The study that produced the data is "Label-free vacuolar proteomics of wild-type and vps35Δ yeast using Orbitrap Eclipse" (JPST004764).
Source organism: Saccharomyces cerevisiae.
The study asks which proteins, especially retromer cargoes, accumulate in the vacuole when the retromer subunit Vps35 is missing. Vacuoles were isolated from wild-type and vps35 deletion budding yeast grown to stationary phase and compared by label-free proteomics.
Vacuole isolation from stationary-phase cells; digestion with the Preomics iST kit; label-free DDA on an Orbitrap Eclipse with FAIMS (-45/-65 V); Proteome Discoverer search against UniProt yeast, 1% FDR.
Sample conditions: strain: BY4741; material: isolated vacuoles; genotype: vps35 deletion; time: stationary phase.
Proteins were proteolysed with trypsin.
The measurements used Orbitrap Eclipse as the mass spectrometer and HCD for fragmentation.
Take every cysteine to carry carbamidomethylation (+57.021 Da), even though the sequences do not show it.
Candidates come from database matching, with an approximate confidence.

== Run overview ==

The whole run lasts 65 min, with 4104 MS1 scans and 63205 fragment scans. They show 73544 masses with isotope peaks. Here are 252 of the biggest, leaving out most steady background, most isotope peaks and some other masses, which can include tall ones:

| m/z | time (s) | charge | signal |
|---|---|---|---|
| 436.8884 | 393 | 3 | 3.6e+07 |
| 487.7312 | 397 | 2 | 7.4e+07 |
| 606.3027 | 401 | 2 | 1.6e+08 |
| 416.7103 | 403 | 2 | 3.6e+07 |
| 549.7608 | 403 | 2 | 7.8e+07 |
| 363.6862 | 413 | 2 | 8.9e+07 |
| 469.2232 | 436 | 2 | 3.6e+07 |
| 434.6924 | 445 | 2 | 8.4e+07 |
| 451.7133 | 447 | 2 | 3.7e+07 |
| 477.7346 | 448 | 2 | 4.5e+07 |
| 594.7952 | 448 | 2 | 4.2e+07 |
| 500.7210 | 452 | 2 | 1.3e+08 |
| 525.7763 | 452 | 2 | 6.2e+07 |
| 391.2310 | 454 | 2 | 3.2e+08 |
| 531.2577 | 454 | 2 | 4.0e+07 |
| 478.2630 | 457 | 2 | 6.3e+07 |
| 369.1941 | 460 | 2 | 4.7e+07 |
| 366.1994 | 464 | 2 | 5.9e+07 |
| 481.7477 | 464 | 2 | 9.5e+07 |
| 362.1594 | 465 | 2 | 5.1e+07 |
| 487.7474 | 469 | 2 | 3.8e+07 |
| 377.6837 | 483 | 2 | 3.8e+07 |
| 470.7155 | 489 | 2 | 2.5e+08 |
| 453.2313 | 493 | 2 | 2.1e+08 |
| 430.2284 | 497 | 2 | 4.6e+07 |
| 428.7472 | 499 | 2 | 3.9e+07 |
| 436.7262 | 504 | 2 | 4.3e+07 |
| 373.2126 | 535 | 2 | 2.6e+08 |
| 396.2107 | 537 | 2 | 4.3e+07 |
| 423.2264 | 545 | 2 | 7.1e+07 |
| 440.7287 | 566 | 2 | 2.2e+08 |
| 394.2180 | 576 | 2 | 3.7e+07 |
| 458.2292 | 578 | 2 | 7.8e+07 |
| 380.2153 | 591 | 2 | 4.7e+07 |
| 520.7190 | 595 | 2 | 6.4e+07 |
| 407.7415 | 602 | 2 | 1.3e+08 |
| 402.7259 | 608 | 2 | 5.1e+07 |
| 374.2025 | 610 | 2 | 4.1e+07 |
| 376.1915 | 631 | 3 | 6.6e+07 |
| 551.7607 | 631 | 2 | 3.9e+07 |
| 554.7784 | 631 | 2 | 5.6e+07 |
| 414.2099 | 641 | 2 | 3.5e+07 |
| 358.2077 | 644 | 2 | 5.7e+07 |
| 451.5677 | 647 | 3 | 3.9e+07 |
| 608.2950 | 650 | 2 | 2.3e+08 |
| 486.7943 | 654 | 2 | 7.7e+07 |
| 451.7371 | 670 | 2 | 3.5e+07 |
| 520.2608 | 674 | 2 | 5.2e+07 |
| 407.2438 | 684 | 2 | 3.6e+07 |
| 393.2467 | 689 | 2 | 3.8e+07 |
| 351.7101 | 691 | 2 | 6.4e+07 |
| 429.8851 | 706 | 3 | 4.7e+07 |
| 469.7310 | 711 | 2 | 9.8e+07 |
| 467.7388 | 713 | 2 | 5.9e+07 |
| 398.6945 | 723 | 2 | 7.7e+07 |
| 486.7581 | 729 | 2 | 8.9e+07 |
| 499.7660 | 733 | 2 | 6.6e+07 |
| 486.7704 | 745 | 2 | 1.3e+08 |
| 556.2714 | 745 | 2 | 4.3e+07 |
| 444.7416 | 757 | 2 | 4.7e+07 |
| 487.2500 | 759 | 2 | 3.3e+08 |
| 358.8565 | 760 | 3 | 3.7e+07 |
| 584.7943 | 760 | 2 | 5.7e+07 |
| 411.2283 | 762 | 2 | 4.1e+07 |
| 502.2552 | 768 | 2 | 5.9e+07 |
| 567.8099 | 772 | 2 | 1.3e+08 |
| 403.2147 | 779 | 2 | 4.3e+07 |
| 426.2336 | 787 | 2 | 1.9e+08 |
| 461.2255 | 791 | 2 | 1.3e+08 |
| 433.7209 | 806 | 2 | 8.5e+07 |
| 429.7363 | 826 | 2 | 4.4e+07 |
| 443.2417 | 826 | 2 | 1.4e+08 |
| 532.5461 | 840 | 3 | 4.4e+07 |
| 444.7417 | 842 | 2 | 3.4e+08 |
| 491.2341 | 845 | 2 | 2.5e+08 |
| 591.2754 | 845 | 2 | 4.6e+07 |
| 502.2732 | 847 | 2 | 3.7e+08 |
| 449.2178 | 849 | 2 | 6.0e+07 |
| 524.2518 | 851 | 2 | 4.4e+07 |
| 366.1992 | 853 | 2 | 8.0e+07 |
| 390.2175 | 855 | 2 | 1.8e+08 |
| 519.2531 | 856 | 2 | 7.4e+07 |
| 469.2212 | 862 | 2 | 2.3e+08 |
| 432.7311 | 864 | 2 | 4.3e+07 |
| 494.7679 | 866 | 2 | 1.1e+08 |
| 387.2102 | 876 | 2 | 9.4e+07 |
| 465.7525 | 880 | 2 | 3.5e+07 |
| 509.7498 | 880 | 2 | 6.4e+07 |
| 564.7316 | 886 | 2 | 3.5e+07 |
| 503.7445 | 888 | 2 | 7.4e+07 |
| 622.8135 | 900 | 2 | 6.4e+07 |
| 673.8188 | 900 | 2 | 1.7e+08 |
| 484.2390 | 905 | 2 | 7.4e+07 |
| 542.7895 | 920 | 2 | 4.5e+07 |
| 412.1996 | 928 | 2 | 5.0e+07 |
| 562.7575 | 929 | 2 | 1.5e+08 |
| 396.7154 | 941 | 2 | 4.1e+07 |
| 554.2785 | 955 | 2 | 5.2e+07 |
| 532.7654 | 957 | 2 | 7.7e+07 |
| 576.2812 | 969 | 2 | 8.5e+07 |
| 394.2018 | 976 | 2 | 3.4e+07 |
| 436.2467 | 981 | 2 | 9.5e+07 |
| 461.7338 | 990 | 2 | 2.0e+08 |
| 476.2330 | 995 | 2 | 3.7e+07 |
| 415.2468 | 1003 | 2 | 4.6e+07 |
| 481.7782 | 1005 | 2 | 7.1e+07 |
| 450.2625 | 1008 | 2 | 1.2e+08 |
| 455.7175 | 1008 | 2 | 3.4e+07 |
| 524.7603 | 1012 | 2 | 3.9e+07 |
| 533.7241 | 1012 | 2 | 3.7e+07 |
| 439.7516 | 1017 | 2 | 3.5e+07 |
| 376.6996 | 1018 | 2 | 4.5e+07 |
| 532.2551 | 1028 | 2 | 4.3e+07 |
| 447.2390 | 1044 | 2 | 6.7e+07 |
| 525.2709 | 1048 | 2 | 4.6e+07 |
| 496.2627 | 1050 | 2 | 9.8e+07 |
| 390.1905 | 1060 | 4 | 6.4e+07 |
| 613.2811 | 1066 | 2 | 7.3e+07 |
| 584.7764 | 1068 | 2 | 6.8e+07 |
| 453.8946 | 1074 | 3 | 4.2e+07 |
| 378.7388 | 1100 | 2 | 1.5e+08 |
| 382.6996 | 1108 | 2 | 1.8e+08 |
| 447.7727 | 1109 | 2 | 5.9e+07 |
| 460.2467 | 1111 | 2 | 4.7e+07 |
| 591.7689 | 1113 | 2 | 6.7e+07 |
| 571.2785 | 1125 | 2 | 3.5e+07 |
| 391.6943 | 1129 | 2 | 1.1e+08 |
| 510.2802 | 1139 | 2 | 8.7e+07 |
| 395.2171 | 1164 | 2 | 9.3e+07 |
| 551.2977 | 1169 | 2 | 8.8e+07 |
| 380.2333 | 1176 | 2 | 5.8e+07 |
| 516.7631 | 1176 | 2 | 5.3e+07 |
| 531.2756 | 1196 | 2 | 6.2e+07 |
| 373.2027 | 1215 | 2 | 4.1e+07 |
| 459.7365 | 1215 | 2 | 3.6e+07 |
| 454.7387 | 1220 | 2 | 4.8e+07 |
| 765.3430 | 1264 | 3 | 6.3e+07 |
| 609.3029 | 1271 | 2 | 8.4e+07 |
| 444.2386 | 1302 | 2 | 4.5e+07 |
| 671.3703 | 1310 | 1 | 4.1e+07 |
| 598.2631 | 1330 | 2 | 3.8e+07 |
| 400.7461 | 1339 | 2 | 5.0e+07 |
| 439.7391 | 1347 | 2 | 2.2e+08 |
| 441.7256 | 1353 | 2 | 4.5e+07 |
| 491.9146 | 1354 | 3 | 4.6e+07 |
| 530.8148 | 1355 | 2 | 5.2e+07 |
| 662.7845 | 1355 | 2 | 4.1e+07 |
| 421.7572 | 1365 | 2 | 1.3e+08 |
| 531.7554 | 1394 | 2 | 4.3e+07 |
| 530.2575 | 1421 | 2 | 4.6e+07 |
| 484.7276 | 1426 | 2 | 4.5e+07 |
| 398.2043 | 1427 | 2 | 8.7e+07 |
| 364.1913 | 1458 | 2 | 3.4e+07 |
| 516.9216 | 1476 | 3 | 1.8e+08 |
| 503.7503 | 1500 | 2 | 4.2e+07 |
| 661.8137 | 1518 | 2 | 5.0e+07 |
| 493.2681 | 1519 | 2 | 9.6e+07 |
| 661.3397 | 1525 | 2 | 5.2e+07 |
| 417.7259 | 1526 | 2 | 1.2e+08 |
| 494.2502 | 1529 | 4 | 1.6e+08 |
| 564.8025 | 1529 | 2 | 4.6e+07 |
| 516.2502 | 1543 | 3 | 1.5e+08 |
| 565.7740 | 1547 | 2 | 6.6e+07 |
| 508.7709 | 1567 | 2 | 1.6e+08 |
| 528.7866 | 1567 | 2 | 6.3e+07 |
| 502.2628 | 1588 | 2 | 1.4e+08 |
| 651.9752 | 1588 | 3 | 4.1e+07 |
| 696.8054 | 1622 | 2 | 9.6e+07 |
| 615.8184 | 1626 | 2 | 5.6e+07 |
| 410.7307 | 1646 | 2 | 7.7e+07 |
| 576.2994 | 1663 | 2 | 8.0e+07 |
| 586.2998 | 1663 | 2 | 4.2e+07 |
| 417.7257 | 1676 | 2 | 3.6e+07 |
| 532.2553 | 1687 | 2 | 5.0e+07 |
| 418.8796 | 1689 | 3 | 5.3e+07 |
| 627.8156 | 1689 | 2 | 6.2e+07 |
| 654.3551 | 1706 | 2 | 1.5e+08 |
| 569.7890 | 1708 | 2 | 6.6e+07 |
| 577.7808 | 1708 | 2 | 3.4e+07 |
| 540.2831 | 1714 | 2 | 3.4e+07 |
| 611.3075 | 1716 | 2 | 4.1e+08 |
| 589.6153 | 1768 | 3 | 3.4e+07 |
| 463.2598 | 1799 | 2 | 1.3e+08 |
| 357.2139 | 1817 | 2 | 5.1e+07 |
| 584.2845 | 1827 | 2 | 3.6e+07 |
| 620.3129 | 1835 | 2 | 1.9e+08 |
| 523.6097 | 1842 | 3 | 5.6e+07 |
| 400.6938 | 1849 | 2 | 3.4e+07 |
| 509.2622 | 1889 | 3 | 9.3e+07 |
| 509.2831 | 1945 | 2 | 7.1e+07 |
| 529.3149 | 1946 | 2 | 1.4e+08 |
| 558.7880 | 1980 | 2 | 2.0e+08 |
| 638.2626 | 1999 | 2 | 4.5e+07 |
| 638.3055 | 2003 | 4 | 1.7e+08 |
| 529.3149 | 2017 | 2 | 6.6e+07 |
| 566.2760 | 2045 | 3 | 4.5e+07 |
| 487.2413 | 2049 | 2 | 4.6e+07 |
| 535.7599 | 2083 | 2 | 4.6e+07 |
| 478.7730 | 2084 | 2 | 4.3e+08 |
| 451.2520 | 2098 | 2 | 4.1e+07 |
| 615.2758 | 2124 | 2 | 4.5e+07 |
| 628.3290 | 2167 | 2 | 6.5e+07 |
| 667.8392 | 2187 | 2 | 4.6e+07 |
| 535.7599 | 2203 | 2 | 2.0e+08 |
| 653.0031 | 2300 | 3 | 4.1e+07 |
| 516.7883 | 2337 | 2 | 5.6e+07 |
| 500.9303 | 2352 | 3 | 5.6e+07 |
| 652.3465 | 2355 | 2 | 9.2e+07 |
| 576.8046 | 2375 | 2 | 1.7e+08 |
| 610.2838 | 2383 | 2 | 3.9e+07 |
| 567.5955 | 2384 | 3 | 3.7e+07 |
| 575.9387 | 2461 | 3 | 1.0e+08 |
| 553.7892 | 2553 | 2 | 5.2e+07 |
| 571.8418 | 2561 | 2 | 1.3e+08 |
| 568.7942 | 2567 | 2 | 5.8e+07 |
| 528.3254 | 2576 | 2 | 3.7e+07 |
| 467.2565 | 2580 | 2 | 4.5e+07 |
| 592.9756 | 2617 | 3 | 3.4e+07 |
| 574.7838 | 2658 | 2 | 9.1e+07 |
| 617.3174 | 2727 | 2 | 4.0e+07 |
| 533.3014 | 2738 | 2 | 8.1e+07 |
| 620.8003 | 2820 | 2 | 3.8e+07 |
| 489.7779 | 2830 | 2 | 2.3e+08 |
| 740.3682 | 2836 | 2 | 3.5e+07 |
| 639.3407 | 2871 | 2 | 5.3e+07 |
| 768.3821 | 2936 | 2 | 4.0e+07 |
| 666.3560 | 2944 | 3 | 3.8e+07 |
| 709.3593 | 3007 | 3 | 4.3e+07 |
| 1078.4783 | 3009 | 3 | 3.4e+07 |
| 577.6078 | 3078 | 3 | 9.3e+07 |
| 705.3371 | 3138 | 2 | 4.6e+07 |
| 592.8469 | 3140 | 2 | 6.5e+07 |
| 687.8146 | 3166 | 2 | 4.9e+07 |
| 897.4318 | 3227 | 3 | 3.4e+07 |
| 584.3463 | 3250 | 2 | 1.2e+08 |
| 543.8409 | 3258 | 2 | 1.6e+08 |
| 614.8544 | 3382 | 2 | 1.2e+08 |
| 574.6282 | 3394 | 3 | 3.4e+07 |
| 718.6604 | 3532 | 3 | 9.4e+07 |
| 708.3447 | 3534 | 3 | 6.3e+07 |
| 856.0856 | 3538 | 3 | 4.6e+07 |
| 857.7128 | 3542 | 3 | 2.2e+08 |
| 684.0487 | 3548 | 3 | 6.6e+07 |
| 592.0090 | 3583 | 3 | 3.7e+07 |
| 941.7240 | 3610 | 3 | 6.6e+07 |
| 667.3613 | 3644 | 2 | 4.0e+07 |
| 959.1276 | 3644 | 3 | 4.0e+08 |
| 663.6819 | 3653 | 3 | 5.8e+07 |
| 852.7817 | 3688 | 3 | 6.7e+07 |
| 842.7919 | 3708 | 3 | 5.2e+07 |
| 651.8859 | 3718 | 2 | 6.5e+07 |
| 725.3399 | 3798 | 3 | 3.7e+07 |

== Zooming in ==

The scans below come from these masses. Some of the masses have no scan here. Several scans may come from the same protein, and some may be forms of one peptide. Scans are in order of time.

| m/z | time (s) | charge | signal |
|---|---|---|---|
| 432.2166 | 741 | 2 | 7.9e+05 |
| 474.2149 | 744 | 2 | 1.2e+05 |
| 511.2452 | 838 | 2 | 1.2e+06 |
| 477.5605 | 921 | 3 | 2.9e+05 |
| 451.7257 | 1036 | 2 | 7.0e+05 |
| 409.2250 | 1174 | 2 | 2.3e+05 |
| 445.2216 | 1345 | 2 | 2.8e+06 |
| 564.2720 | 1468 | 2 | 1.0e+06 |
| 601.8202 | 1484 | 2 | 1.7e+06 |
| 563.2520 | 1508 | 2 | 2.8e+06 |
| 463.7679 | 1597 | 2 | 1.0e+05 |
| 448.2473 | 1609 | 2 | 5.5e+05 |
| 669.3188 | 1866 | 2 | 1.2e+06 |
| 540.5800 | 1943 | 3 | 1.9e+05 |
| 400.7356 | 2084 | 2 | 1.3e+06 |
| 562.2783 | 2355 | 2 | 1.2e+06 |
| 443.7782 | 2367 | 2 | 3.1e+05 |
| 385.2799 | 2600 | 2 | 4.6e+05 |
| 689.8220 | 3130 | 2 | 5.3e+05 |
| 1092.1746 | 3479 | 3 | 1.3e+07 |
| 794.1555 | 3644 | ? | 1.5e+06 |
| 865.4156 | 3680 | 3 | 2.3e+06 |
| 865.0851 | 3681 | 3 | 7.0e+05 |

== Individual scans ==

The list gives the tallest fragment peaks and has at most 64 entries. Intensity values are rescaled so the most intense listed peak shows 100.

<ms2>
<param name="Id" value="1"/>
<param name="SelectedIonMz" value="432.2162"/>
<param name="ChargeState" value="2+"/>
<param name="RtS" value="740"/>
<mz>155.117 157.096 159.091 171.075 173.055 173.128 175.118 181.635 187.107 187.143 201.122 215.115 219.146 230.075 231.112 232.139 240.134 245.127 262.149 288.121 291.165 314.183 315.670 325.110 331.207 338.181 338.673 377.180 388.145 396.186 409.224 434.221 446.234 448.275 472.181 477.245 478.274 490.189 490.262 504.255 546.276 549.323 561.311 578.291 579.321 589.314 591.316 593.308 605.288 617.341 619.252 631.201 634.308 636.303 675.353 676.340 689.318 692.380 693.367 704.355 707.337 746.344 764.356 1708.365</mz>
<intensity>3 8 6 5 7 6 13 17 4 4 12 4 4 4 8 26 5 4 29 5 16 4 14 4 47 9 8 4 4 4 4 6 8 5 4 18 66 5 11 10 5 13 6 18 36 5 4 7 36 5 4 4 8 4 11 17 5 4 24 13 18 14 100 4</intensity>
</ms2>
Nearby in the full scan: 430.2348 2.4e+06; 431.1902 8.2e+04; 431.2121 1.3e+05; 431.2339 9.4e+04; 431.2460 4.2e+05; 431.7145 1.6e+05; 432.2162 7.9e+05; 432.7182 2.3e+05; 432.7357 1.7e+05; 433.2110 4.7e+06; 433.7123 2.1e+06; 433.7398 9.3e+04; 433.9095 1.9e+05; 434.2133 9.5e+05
Top hit: VGETWGSK [95%]
Protein: Probable dipeptidyl peptidase 3 (YOL057W, Q08225)
Peaks accounted for:
* 291.17 = y3
* 477.25 = y4
* 578.29 = y5
* 707.34 = y6
* 764.36 = y7
* 157.10 = b2
* 689.32 = y6-H2O
* 746.34 = y7-H2O
* 288.12 = internal GET
* 159.09 = W immonium

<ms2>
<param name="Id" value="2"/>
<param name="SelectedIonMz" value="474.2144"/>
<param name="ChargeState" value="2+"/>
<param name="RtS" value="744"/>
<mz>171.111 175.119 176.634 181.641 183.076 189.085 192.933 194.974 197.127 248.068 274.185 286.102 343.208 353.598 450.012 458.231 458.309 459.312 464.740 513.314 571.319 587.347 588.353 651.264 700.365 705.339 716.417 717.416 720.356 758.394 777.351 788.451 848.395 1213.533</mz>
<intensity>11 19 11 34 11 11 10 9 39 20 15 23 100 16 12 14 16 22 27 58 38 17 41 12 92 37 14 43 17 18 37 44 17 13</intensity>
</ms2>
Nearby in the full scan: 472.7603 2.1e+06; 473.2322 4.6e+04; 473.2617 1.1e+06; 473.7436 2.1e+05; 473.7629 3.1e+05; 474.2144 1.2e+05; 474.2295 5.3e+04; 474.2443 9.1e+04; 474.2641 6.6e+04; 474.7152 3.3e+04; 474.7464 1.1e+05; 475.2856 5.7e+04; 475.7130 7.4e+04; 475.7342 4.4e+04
Top hit: SCELDPAR [99%]
Protein: Inhibitory regulator protein BUD2/CLA2 (BUD2, P33314)
Peaks accounted for:
* 175.12 = y1
* 343.21 = y3
* 458.23 = y4
* 571.32 = y5
* 700.37 = y6
* 248.07 = b2

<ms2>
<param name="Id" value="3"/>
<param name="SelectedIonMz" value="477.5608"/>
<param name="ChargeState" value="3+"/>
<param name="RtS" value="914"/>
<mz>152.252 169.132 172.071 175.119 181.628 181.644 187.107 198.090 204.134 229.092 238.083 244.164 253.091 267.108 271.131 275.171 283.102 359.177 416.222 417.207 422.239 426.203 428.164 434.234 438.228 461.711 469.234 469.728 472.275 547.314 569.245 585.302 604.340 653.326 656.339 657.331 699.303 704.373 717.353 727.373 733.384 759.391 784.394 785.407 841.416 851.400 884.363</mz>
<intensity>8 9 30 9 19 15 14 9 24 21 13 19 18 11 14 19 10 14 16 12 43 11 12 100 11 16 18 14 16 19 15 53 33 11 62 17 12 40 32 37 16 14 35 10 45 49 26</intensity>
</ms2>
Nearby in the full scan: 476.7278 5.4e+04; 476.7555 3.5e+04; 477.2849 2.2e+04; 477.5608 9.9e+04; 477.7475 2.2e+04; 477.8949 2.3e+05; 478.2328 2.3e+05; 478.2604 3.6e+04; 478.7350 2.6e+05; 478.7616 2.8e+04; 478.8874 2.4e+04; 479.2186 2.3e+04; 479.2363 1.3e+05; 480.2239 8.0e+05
Top hit: ASHCLEEGLGTTR [99%]
Protein: Chitin synthase regulator SKT5 (SKT5, P34226)
Peaks accounted for:
* 175.12 = y1
* 434.23 = y4
* 547.31 = y5
* 604.34 = y6
* 733.38 = y7
* 569.25 = b5
* 884.36 = b8
* 416.22 = y4-H2O
* 417.21 = y4-NH3

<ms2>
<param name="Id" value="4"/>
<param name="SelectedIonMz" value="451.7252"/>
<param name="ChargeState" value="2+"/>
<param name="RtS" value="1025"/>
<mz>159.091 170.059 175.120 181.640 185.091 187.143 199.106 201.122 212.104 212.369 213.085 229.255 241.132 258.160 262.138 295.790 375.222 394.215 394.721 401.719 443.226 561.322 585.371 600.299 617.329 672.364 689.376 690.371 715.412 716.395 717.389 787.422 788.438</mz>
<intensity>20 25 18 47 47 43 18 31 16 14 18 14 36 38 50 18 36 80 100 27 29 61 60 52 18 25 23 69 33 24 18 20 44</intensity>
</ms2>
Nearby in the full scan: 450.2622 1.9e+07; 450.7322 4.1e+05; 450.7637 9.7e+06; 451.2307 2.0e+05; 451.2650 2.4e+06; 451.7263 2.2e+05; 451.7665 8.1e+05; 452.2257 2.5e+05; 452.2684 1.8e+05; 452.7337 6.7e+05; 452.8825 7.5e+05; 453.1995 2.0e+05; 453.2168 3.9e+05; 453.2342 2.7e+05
Top hit: DPESVIDK [98%]
Protein: Ino eighty subunit 5 (IES5, P40060)
Peaks accounted for:
* 262.14 = y2
* 375.22 = y3
* 561.32 = y5
* 690.37 = y6
* 787.42 = y7
* 394.22 = y7(2+)
* 213.09 = b2
* 672.36 = y6-H2O
* 185.09 = a2

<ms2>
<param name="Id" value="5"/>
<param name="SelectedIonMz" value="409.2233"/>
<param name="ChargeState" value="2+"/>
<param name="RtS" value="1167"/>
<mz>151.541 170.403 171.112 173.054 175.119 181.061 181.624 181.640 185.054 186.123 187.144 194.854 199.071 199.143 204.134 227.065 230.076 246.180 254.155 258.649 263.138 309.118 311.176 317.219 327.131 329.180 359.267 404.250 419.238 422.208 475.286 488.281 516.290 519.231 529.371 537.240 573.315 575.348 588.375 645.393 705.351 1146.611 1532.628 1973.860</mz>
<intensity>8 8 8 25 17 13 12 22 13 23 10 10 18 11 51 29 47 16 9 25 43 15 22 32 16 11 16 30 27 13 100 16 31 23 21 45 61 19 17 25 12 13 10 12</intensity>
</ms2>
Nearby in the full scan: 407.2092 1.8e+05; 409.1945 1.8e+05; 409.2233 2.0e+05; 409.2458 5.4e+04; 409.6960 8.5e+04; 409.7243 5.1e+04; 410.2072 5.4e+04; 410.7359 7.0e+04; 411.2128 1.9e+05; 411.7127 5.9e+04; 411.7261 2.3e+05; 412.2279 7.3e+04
Top hit: DGGLASIGK [99%]
Protein: Chitin synthase regulator SKT5 (SKT5, P34226)
Peaks accounted for:
* 204.13 = y2
* 317.22 = y3
* 404.25 = y4
* 475.29 = y5
* 588.38 = y6
* 645.39 = y7
* 173.05 = b2
* 230.08 = b3
* 186.12 = y2-H2O
* 329.18 = internal GLAS

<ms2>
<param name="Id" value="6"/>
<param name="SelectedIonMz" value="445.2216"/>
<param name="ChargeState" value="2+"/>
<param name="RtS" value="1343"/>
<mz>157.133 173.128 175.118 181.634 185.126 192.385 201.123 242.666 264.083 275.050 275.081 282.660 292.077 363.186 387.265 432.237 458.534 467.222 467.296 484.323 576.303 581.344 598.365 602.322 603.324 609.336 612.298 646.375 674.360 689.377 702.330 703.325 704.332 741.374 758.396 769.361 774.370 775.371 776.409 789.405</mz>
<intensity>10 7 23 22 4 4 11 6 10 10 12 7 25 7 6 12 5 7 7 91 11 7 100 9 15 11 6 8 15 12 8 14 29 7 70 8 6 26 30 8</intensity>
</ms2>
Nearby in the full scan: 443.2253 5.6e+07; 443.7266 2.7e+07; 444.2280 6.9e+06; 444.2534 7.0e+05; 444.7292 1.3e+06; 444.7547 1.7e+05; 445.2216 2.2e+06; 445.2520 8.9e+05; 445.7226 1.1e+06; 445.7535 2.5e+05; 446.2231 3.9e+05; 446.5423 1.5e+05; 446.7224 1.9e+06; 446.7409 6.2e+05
Top hit: MCNPLVR [99%]
Protein: Membrane protein TMS1 (TMS1, Q12116)
Peaks accounted for:
* 175.12 = y1
* 484.32 = y4
* 242.67 = y4(2+)
* 598.37 = y5
* 758.40 = y6
* 292.08 = b2
* 467.30 = y4-NH3
* 581.34 = y5-NH3
* 741.37 = y6-NH3
* 264.08 = a2
* 275.08 = internal CN

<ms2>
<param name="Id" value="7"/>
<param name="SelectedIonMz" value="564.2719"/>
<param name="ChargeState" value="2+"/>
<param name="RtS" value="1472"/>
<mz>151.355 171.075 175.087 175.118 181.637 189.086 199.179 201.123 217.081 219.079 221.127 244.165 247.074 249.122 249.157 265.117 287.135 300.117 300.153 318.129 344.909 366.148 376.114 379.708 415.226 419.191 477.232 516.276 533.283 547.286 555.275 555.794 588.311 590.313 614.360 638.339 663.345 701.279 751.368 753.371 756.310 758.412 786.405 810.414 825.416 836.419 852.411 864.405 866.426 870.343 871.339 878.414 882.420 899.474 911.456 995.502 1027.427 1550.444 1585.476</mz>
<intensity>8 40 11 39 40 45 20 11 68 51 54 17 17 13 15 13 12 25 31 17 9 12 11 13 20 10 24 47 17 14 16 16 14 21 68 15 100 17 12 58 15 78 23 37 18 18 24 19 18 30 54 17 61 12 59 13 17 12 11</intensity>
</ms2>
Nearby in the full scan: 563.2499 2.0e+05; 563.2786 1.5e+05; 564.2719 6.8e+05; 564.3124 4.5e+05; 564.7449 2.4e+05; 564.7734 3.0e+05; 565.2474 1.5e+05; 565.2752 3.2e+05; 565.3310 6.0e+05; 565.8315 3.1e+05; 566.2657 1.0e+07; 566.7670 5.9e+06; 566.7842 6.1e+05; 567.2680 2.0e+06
Top hit: SETFFTGNPK [99%]
Protein: Chitin synthase regulator SKT5 (SKT5, P34226)
Peaks accounted for:
* 244.17 = y2
* 415.23 = y4
* 516.28 = y5
* 663.35 = y6
* 810.41 = y7
* 911.46 = y8
* 217.08 = b2
* 318.13 = b3
* 300.12 = b3-H2O
* 189.09 = a2

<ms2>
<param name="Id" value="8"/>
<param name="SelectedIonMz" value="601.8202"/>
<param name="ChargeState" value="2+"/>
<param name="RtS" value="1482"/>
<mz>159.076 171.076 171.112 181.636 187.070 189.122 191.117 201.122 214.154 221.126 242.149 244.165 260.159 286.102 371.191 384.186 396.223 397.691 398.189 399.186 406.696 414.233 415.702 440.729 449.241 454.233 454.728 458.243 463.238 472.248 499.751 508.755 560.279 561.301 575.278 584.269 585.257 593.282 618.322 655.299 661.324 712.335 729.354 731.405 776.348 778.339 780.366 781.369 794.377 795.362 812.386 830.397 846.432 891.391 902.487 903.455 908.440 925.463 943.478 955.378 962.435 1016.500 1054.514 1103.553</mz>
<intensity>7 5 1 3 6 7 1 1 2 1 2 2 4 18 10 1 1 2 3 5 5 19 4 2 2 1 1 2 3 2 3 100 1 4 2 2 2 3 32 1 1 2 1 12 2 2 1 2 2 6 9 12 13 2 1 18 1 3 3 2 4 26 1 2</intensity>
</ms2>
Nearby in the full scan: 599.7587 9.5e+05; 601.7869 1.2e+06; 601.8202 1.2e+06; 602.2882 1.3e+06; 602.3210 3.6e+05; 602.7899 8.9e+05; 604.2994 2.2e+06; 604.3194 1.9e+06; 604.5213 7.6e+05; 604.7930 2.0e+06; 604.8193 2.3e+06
Top hit: ITQEIINDTR [60%]
Protein: Inhibitory regulator protein BUD2/CLA2 (BUD2, P33314), if the peptide is right
Peaks accounted for:
* 618.32 = y5
* 731.41 = y6
* 472.25 = b4
* 454.23 = b4-H2O

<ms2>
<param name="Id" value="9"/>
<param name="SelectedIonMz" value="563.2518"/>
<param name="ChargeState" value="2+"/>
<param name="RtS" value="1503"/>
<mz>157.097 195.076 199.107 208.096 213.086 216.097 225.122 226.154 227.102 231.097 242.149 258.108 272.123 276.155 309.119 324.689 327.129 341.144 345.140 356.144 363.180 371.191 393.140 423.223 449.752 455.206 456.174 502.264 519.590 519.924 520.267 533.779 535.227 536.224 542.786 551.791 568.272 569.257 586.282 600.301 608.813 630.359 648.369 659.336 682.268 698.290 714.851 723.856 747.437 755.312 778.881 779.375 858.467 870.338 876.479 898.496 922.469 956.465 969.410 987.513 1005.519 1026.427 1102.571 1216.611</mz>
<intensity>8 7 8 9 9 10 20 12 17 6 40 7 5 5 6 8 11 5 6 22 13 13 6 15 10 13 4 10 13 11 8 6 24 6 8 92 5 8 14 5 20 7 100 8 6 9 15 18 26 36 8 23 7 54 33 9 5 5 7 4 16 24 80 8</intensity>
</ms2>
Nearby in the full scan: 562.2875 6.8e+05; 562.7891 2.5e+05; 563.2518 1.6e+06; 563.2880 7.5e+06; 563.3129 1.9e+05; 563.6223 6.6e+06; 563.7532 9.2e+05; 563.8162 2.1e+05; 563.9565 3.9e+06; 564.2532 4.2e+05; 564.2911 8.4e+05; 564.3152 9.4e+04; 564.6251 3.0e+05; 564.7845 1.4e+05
Top hit: VGVDGYGDMGR [99%]
Protein: Vacuolar amino acid transporter 3 (AVT3, P36062)
Peaks accounted for:
* 363.18 = y3
* 535.23 = y5
* 698.29 = y6
* 755.31 = y7
* 870.34 = y8
* 969.41 = y9
* 1026.43 = y10
* 157.10 = b2
* 371.19 = b4

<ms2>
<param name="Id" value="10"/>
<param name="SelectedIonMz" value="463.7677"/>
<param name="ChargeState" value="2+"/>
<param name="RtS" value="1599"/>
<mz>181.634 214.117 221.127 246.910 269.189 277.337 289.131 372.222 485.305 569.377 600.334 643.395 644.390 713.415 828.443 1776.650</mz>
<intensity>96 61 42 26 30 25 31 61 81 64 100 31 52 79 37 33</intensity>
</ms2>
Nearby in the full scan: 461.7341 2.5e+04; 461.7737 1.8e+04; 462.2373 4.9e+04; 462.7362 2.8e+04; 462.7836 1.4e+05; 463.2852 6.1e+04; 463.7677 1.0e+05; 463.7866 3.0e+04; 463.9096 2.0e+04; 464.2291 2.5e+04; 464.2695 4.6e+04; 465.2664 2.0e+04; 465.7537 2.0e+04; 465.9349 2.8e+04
Top hit: VNIDLGPAK [99%]
Protein: Fork head protein homolog 2 (FKH2, P41813)
Peaks accounted for:
* 372.22 = y4
* 485.31 = y5
* 600.33 = y6
* 713.42 = y7
* 214.12 = b2

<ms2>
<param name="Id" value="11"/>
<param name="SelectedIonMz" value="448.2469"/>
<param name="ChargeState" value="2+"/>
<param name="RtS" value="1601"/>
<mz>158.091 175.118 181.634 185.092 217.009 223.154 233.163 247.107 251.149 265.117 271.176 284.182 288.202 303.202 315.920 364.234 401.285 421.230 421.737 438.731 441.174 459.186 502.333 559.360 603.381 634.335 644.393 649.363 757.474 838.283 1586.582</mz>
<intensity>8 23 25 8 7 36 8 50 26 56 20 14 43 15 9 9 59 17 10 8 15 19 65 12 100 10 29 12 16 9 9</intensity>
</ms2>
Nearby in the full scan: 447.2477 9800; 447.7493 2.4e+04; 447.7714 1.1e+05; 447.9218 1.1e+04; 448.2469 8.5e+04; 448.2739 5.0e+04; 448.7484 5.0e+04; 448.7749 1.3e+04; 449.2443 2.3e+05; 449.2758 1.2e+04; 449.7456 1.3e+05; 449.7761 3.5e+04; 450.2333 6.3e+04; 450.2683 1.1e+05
Top hit: EYTTLLR [99%]
Protein: Ino eighty subunit 5 (IES5, P40060)
Peaks accounted for:
* 175.12 = y1
* 288.20 = y2
* 401.29 = y3
* 502.33 = y4
* 603.38 = y5
* 158.09 = y1-NH3
* 271.18 = y2-NH3
* 265.12 = a2

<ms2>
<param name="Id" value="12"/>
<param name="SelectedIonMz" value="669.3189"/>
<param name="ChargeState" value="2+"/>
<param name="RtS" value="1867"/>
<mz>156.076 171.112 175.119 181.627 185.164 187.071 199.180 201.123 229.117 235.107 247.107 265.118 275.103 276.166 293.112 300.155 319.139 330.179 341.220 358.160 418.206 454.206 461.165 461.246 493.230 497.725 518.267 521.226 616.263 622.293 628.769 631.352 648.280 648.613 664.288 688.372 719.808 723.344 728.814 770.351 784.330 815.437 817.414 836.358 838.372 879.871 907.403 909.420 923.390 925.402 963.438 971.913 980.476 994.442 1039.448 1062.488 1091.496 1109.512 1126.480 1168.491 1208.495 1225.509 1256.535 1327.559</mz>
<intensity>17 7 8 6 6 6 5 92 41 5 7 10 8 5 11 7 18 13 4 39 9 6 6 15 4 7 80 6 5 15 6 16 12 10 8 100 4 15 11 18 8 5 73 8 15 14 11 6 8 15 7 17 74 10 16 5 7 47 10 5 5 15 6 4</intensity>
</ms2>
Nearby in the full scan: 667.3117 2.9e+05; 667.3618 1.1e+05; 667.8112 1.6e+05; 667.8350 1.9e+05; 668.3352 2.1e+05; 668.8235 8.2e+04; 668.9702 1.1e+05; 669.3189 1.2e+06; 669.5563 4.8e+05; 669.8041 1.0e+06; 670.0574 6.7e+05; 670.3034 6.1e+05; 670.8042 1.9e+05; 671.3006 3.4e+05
Top hit: DIEYEGLGGQTR [99%]
Protein: Membrane protein TMS1 (TMS1, Q12116)
Peaks accounted for:
* 175.12 = y1
* 276.17 = y2
* 461.25 = y4
* 518.27 = y5
* 631.35 = y6
* 688.37 = y7
* 817.41 = y8
* 980.48 = y9
* 1109.51 = y10
* 229.12 = b2
* 358.16 = b3
* 521.23 = b4
* 201.12 = a2
* 493.23 = a4
* 171.11 = internal GL
* 187.07 = internal EG
* 265.12 = internal EY-CO
* 275.10 = internal EY-H2O
* 293.11 = internal EY
* 300.16 = internal EGL

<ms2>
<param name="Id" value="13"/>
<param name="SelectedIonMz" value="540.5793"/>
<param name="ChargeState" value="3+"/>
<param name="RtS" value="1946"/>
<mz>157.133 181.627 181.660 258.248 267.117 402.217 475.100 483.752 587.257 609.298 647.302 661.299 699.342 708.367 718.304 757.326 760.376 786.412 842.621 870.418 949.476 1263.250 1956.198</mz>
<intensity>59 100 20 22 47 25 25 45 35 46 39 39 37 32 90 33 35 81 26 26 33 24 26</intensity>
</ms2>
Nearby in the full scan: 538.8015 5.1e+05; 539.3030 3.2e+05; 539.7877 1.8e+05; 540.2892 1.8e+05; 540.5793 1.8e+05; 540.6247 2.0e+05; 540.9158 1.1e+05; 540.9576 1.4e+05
Top hit: ALDFTSDLSHDENR [85%]
Protein: Fork head protein homolog 2 (FKH2, P41813)
Peaks accounted for:
* 267.12 = y4(2+)
* 757.33 = y6
* 870.42 = y7
* 587.26 = y10(2+)
* 718.30 = y12(2+)
* 157.13 = a2

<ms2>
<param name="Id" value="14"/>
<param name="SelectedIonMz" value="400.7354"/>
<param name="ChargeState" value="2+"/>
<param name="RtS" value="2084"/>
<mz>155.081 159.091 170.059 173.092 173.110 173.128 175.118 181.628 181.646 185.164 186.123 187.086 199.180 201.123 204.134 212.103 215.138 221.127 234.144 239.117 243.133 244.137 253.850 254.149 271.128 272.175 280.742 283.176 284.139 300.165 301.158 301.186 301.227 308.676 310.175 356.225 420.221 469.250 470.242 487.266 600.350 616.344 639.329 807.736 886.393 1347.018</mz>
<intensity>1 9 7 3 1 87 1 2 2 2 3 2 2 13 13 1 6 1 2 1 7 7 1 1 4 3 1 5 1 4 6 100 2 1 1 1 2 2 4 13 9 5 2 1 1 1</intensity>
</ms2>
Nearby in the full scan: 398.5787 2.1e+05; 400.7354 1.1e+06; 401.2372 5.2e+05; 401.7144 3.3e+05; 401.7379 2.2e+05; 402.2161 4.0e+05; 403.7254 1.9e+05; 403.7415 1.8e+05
Top hit: SILWPGK [95%]
Protein: Membrane protein TMS1 (TMS1, Q12116)
Peaks accounted for:
* 204.13 = y2
* 301.19 = y3
* 487.27 = y4
* 244.14 = y4(2+)
* 600.35 = y5
* 201.12 = b2
* 186.12 = y2-H2O
* 283.18 = y3-H2O
* 470.24 = y4-NH3
* 173.13 = a2
* 155.08 = internal PG
* 284.14 = internal WP
* 159.09 = W immonium

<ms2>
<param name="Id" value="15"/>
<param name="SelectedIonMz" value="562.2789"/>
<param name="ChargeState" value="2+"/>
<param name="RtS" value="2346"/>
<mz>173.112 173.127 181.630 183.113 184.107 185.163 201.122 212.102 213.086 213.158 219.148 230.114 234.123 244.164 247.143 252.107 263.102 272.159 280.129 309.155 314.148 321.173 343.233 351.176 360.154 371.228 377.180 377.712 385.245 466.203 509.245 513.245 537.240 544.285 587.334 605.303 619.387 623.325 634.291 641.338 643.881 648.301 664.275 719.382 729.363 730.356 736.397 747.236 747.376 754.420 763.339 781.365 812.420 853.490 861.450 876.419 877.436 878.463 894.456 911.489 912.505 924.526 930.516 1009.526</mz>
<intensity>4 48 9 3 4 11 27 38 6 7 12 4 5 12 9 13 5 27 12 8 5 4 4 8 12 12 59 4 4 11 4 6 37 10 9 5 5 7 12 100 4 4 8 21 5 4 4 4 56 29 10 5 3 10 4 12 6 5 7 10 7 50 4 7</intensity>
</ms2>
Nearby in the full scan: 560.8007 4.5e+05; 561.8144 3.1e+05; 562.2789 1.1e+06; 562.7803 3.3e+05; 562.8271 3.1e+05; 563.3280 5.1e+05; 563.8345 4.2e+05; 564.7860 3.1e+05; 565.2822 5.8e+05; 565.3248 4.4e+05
Top hit: HNVDAPIPNF [99%]
Protein: Vacuolar amino acid transporter 3 (AVT3, P36062)
Peaks accounted for:
* 280.13 = y2
* 377.18 = y3
* 252.11 = b2
* 351.18 = b3
* 466.20 = b4
* 537.24 = b5
* 634.29 = b6
* 747.38 = b7
* 263.10 = y2-NH3
* 360.15 = y3-NH3
* 729.36 = b7-H2O
* 730.36 = b7-NH3
* 509.25 = a5
* 719.38 = a7

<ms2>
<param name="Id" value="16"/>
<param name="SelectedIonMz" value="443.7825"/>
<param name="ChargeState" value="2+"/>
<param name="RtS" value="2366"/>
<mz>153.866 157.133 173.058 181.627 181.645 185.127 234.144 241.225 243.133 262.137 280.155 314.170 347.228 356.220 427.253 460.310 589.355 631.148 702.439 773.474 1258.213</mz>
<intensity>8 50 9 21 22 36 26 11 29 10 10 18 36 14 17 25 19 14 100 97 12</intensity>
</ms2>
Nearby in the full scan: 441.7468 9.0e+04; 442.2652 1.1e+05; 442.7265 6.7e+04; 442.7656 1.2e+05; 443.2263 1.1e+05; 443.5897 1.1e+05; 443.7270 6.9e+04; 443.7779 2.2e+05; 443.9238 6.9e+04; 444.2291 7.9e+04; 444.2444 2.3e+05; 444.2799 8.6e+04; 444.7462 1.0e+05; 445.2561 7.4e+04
Top hit: IALEILSK [99%]
Protein: Protein HLJ1 (HLJ1, P48353)
Peaks accounted for:
* 234.14 = y2
* 347.23 = y3
* 460.31 = y4
* 589.36 = y5
* 702.44 = y6
* 773.47 = y7
* 185.13 = b2
* 427.25 = b4
* 157.13 = a2
* 243.13 = internal LE
* 314.17 = internal ALE

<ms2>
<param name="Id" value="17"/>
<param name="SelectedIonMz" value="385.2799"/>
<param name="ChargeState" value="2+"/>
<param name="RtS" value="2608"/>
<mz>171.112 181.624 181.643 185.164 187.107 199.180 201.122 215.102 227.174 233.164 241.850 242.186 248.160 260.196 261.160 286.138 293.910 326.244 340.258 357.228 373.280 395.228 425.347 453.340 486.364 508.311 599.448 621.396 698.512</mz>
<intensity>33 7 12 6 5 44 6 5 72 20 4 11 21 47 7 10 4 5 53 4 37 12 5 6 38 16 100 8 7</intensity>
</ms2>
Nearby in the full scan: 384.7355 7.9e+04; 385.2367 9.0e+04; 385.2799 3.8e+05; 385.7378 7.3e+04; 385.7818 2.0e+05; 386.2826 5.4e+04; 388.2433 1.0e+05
Top hit: AVLLLLK [45%]; or AVLLLIK [45%]
Protein: Vacuolar amino acid transporter 3 (AVT3, P36062) (or a close relative)
Peaks accounted for (top candidate):
* 260.20 = y2
* 373.28 = y3
* 486.36 = y4
* 599.45 = y5
* 698.51 = y6
* 171.11 = b2
* 242.19 = y2-H2O
* 199.18 = internal LL-CO
* 227.17 = internal LL
* 326.24 = internal VLL
* 340.26 = internal LLL
* 453.34 = internal LLLL

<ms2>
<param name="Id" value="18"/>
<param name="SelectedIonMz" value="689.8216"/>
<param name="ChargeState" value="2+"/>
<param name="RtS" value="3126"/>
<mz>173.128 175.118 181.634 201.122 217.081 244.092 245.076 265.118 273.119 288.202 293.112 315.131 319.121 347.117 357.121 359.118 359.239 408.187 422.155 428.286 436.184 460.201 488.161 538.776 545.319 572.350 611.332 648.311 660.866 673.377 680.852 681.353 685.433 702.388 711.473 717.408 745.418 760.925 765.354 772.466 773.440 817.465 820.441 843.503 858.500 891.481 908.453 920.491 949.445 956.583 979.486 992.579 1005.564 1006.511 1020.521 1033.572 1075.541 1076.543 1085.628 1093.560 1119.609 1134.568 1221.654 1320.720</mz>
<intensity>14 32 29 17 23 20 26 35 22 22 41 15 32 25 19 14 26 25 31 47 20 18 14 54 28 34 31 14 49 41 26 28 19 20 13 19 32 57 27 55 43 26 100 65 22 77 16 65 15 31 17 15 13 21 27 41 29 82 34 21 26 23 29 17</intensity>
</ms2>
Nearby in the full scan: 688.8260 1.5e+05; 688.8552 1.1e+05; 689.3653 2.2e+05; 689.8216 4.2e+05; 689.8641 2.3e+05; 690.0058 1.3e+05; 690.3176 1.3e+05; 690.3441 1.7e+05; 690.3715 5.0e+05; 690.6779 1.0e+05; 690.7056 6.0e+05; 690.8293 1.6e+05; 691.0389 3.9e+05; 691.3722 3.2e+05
Top hit: DENEAFQWALR [99%]
Protein: Chitin synthase regulator SKT5 (SKT5, P34226)
Peaks accounted for:
* 175.12 = y1
* 288.20 = y2
* 359.24 = y3
* 545.32 = y4
* 673.38 = y5
* 820.44 = y6
* 891.48 = y7
* 1020.52 = y8
* 1134.57 = y9
* 245.08 = b2
* 359.12 = b3
* 488.16 = b4
* 217.08 = a2
* 315.13 = internal NEA
Likely also present: QMNFLTNELIR/2 at m/z 689.86, with y6 745.42, y7 858.50, y8 1005.56, y9 1119.61

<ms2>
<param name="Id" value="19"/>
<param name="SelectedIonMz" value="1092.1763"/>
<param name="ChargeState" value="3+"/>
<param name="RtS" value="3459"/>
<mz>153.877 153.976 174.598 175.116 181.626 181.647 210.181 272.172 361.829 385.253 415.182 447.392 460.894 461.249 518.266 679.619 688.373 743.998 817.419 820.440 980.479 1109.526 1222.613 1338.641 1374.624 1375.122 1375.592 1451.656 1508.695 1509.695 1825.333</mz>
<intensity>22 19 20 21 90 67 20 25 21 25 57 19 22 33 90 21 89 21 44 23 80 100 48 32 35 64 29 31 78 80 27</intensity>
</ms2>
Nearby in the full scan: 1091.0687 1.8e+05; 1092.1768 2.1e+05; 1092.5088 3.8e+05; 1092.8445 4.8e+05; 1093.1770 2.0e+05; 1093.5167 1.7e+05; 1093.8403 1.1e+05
Relative to scan 12, the neutral mass is about 1936.88 Da heavier. The peaks in common include that scan's y1, y4, y5, y7, y8, y9 and y10.
Top hit: AAANSAFQGTNTN(+0.98)GAIYLGNDIEYEGLGGQTR [60%]; or AAANSAFQGTN(+0.98)TNGAIYLGNDIEYEGLGGQTR [10%]; or AAAN(+0.98)SAFQGTNTNGAIYLGNDIEYEGLGGQTR [10%]
Protein: Membrane protein TMS1 (TMS1, Q12116)
Peaks accounted for (top candidate):
* 175.12 = y1
* 461.25 = y4
* 518.27 = y5
* 688.37 = y7
* 817.42 = y8
* 980.48 = y9
* 1109.53 = y10
* 1222.61 = y11
* 1451.66 = y13
* 1508.70 = y14
* 1509.70 = y14 13C

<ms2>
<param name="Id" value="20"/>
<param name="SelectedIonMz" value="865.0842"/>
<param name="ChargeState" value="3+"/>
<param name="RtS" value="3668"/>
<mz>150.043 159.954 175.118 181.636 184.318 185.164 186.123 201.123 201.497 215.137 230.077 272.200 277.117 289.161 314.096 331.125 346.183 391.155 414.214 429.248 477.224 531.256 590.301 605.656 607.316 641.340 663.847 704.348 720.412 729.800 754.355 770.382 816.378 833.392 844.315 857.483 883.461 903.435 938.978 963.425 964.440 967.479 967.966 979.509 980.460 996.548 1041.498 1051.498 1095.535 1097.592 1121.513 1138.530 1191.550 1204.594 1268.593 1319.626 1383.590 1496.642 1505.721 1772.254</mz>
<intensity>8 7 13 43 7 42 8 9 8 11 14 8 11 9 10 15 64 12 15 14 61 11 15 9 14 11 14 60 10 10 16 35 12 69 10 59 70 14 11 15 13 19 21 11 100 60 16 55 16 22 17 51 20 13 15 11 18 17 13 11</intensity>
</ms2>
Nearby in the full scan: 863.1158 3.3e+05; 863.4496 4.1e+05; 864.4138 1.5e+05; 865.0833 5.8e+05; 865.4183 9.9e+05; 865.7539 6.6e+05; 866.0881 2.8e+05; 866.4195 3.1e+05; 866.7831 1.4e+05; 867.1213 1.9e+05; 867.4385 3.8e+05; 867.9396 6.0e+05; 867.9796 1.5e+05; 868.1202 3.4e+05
Top hit: YIHLNELLTNDESAFENLMGNR [99%]
Protein: Transcription regulatory protein SNF12 (SNF12, P53628)
Peaks accounted for:
* 175.12 = y1
* 289.16 = y2
* 346.18 = y3
* 477.22 = y4
* 590.30 = y5
* 704.35 = y6
* 833.39 = y7
* 980.46 = y8
* 1051.50 = y9
* 1138.53 = y10
* 1496.64 = y13
* 414.21 = b3
* 641.34 = b5
* 770.38 = b6
* 883.46 = b7
* 996.55 = b8
* 1097.59 = b9
* 963.43 = y8-NH3
* 1121.51 = y10-NH3
* 903.44 = y16-H2O(2+)
* 215.14 = internal LT
* 230.08 = internal ND
* 277.12 = internal FE
* 331.13 = internal TND

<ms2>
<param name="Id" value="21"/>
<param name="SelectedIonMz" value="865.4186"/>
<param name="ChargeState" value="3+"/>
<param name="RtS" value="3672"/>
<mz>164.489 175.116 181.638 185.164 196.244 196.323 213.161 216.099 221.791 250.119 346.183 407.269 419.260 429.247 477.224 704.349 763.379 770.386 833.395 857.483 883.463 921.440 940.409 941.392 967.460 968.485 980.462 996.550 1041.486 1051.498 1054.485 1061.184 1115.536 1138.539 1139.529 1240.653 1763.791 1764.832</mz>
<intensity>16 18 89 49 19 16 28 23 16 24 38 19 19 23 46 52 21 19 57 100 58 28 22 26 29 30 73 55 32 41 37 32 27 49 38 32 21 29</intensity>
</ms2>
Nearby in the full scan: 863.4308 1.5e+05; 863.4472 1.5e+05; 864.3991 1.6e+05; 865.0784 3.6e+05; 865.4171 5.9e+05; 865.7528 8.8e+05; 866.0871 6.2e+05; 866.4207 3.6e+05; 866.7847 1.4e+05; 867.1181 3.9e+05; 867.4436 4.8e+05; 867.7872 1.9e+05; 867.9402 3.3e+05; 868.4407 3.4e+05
Top hit: YIHLNELLTNDESAFENLMGNR via the M+1 peak [98%]
Protein: Transcription regulatory protein SNF12 (SNF12, P53628)
Peaks accounted for:
* 175.12 = y1
* 346.18 = y3
* 477.22 = y4
* 704.35 = y6
* 833.40 = y7
* 980.46 = y8
* 1051.50 = y9
* 1138.54 = y10
* 770.39 = b6
* 883.46 = b7
* 996.55 = b8
* 1115.54 = b19-H2O(2+)

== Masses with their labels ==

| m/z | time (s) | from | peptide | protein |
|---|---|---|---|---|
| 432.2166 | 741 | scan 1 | VGETWGSK | YOL057W |
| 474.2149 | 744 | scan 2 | SCELDPAR | BUD2 |
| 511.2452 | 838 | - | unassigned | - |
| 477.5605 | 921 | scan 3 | ASHCLEEGLGTTR | SKT5 |
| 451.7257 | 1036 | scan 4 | DPESVIDK | IES5 |
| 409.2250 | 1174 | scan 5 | DGGLASIGK | SKT5 |
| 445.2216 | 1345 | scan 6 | MCNPLVR | TMS1 |
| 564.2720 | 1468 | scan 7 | SETFFTGNPK | SKT5 |
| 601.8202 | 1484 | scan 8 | ITQEIINDTR (uncertain) | BUD2, if the peptide is right |
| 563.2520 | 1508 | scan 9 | VGVDGYGDMGR | AVT3 |
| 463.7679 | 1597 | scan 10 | VNIDLGPAK | FKH2 |
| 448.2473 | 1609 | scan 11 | EYTTLLR | IES5 |
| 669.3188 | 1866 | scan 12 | DIEYEGLGGQTR | TMS1 |
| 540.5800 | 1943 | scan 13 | ALDFTSDLSHDENR | FKH2 |
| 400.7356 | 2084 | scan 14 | SILWPGK | TMS1 |
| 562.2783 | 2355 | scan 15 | HNVDAPIPNF | AVT3 |
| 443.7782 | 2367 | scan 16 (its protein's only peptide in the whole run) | IALEILSK | HLJ1 (rests on one peptide) |
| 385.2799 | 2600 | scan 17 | AVLLLLK (I or L uncertain) | AVT3 (or a close relative) |
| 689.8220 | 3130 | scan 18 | DENEAFQWALR | SKT5 |
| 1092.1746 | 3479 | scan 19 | AAANSAFQGTNTN(+0.98)GAIYLGNDIEYEGLGGQTR (uncertain) | TMS1 |
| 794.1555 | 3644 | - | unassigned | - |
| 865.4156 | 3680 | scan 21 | YIHLNELLTNDESAFENLMGNR via the M+1 peak | SNF12 |
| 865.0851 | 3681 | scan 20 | YIHLNELLTNDESAFENLMGNR | SNF12 |

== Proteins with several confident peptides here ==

- Scans 3, 5, 7 and 18: 4 peptides of Chitin synthase regulator SKT5 (SKT5, P34226). These scans cover residues 313-325, 482-492, 545-553 and 588-597 of its 696 residues.
- Scans 4 and 11: 2 peptides of Ino eighty subunit 5 (IES5, P40060). These scans cover residues 5-12 and 34-40 of its 125 residues.
- Scans 6, 12, 14 and 19: 4 peptides of Membrane protein TMS1 (TMS1, Q12116). These scans cover residues 66-72, 283-289 and 316-347 of its 473 residues.
- Scans 9, 15 and 17: 3 peptides of Vacuolar amino acid transporter 3 (AVT3, P36062). These scans cover residues 230-239, 302-308 and 355-365 of its 692 residues. 1 of the peptides could also come from a close relative.
- Scans 10 and 13: 2 peptides of Fork head protein homolog 2 (FKH2, P41813). These scans cover residues 109-117 and 324-337 of its 862 residues.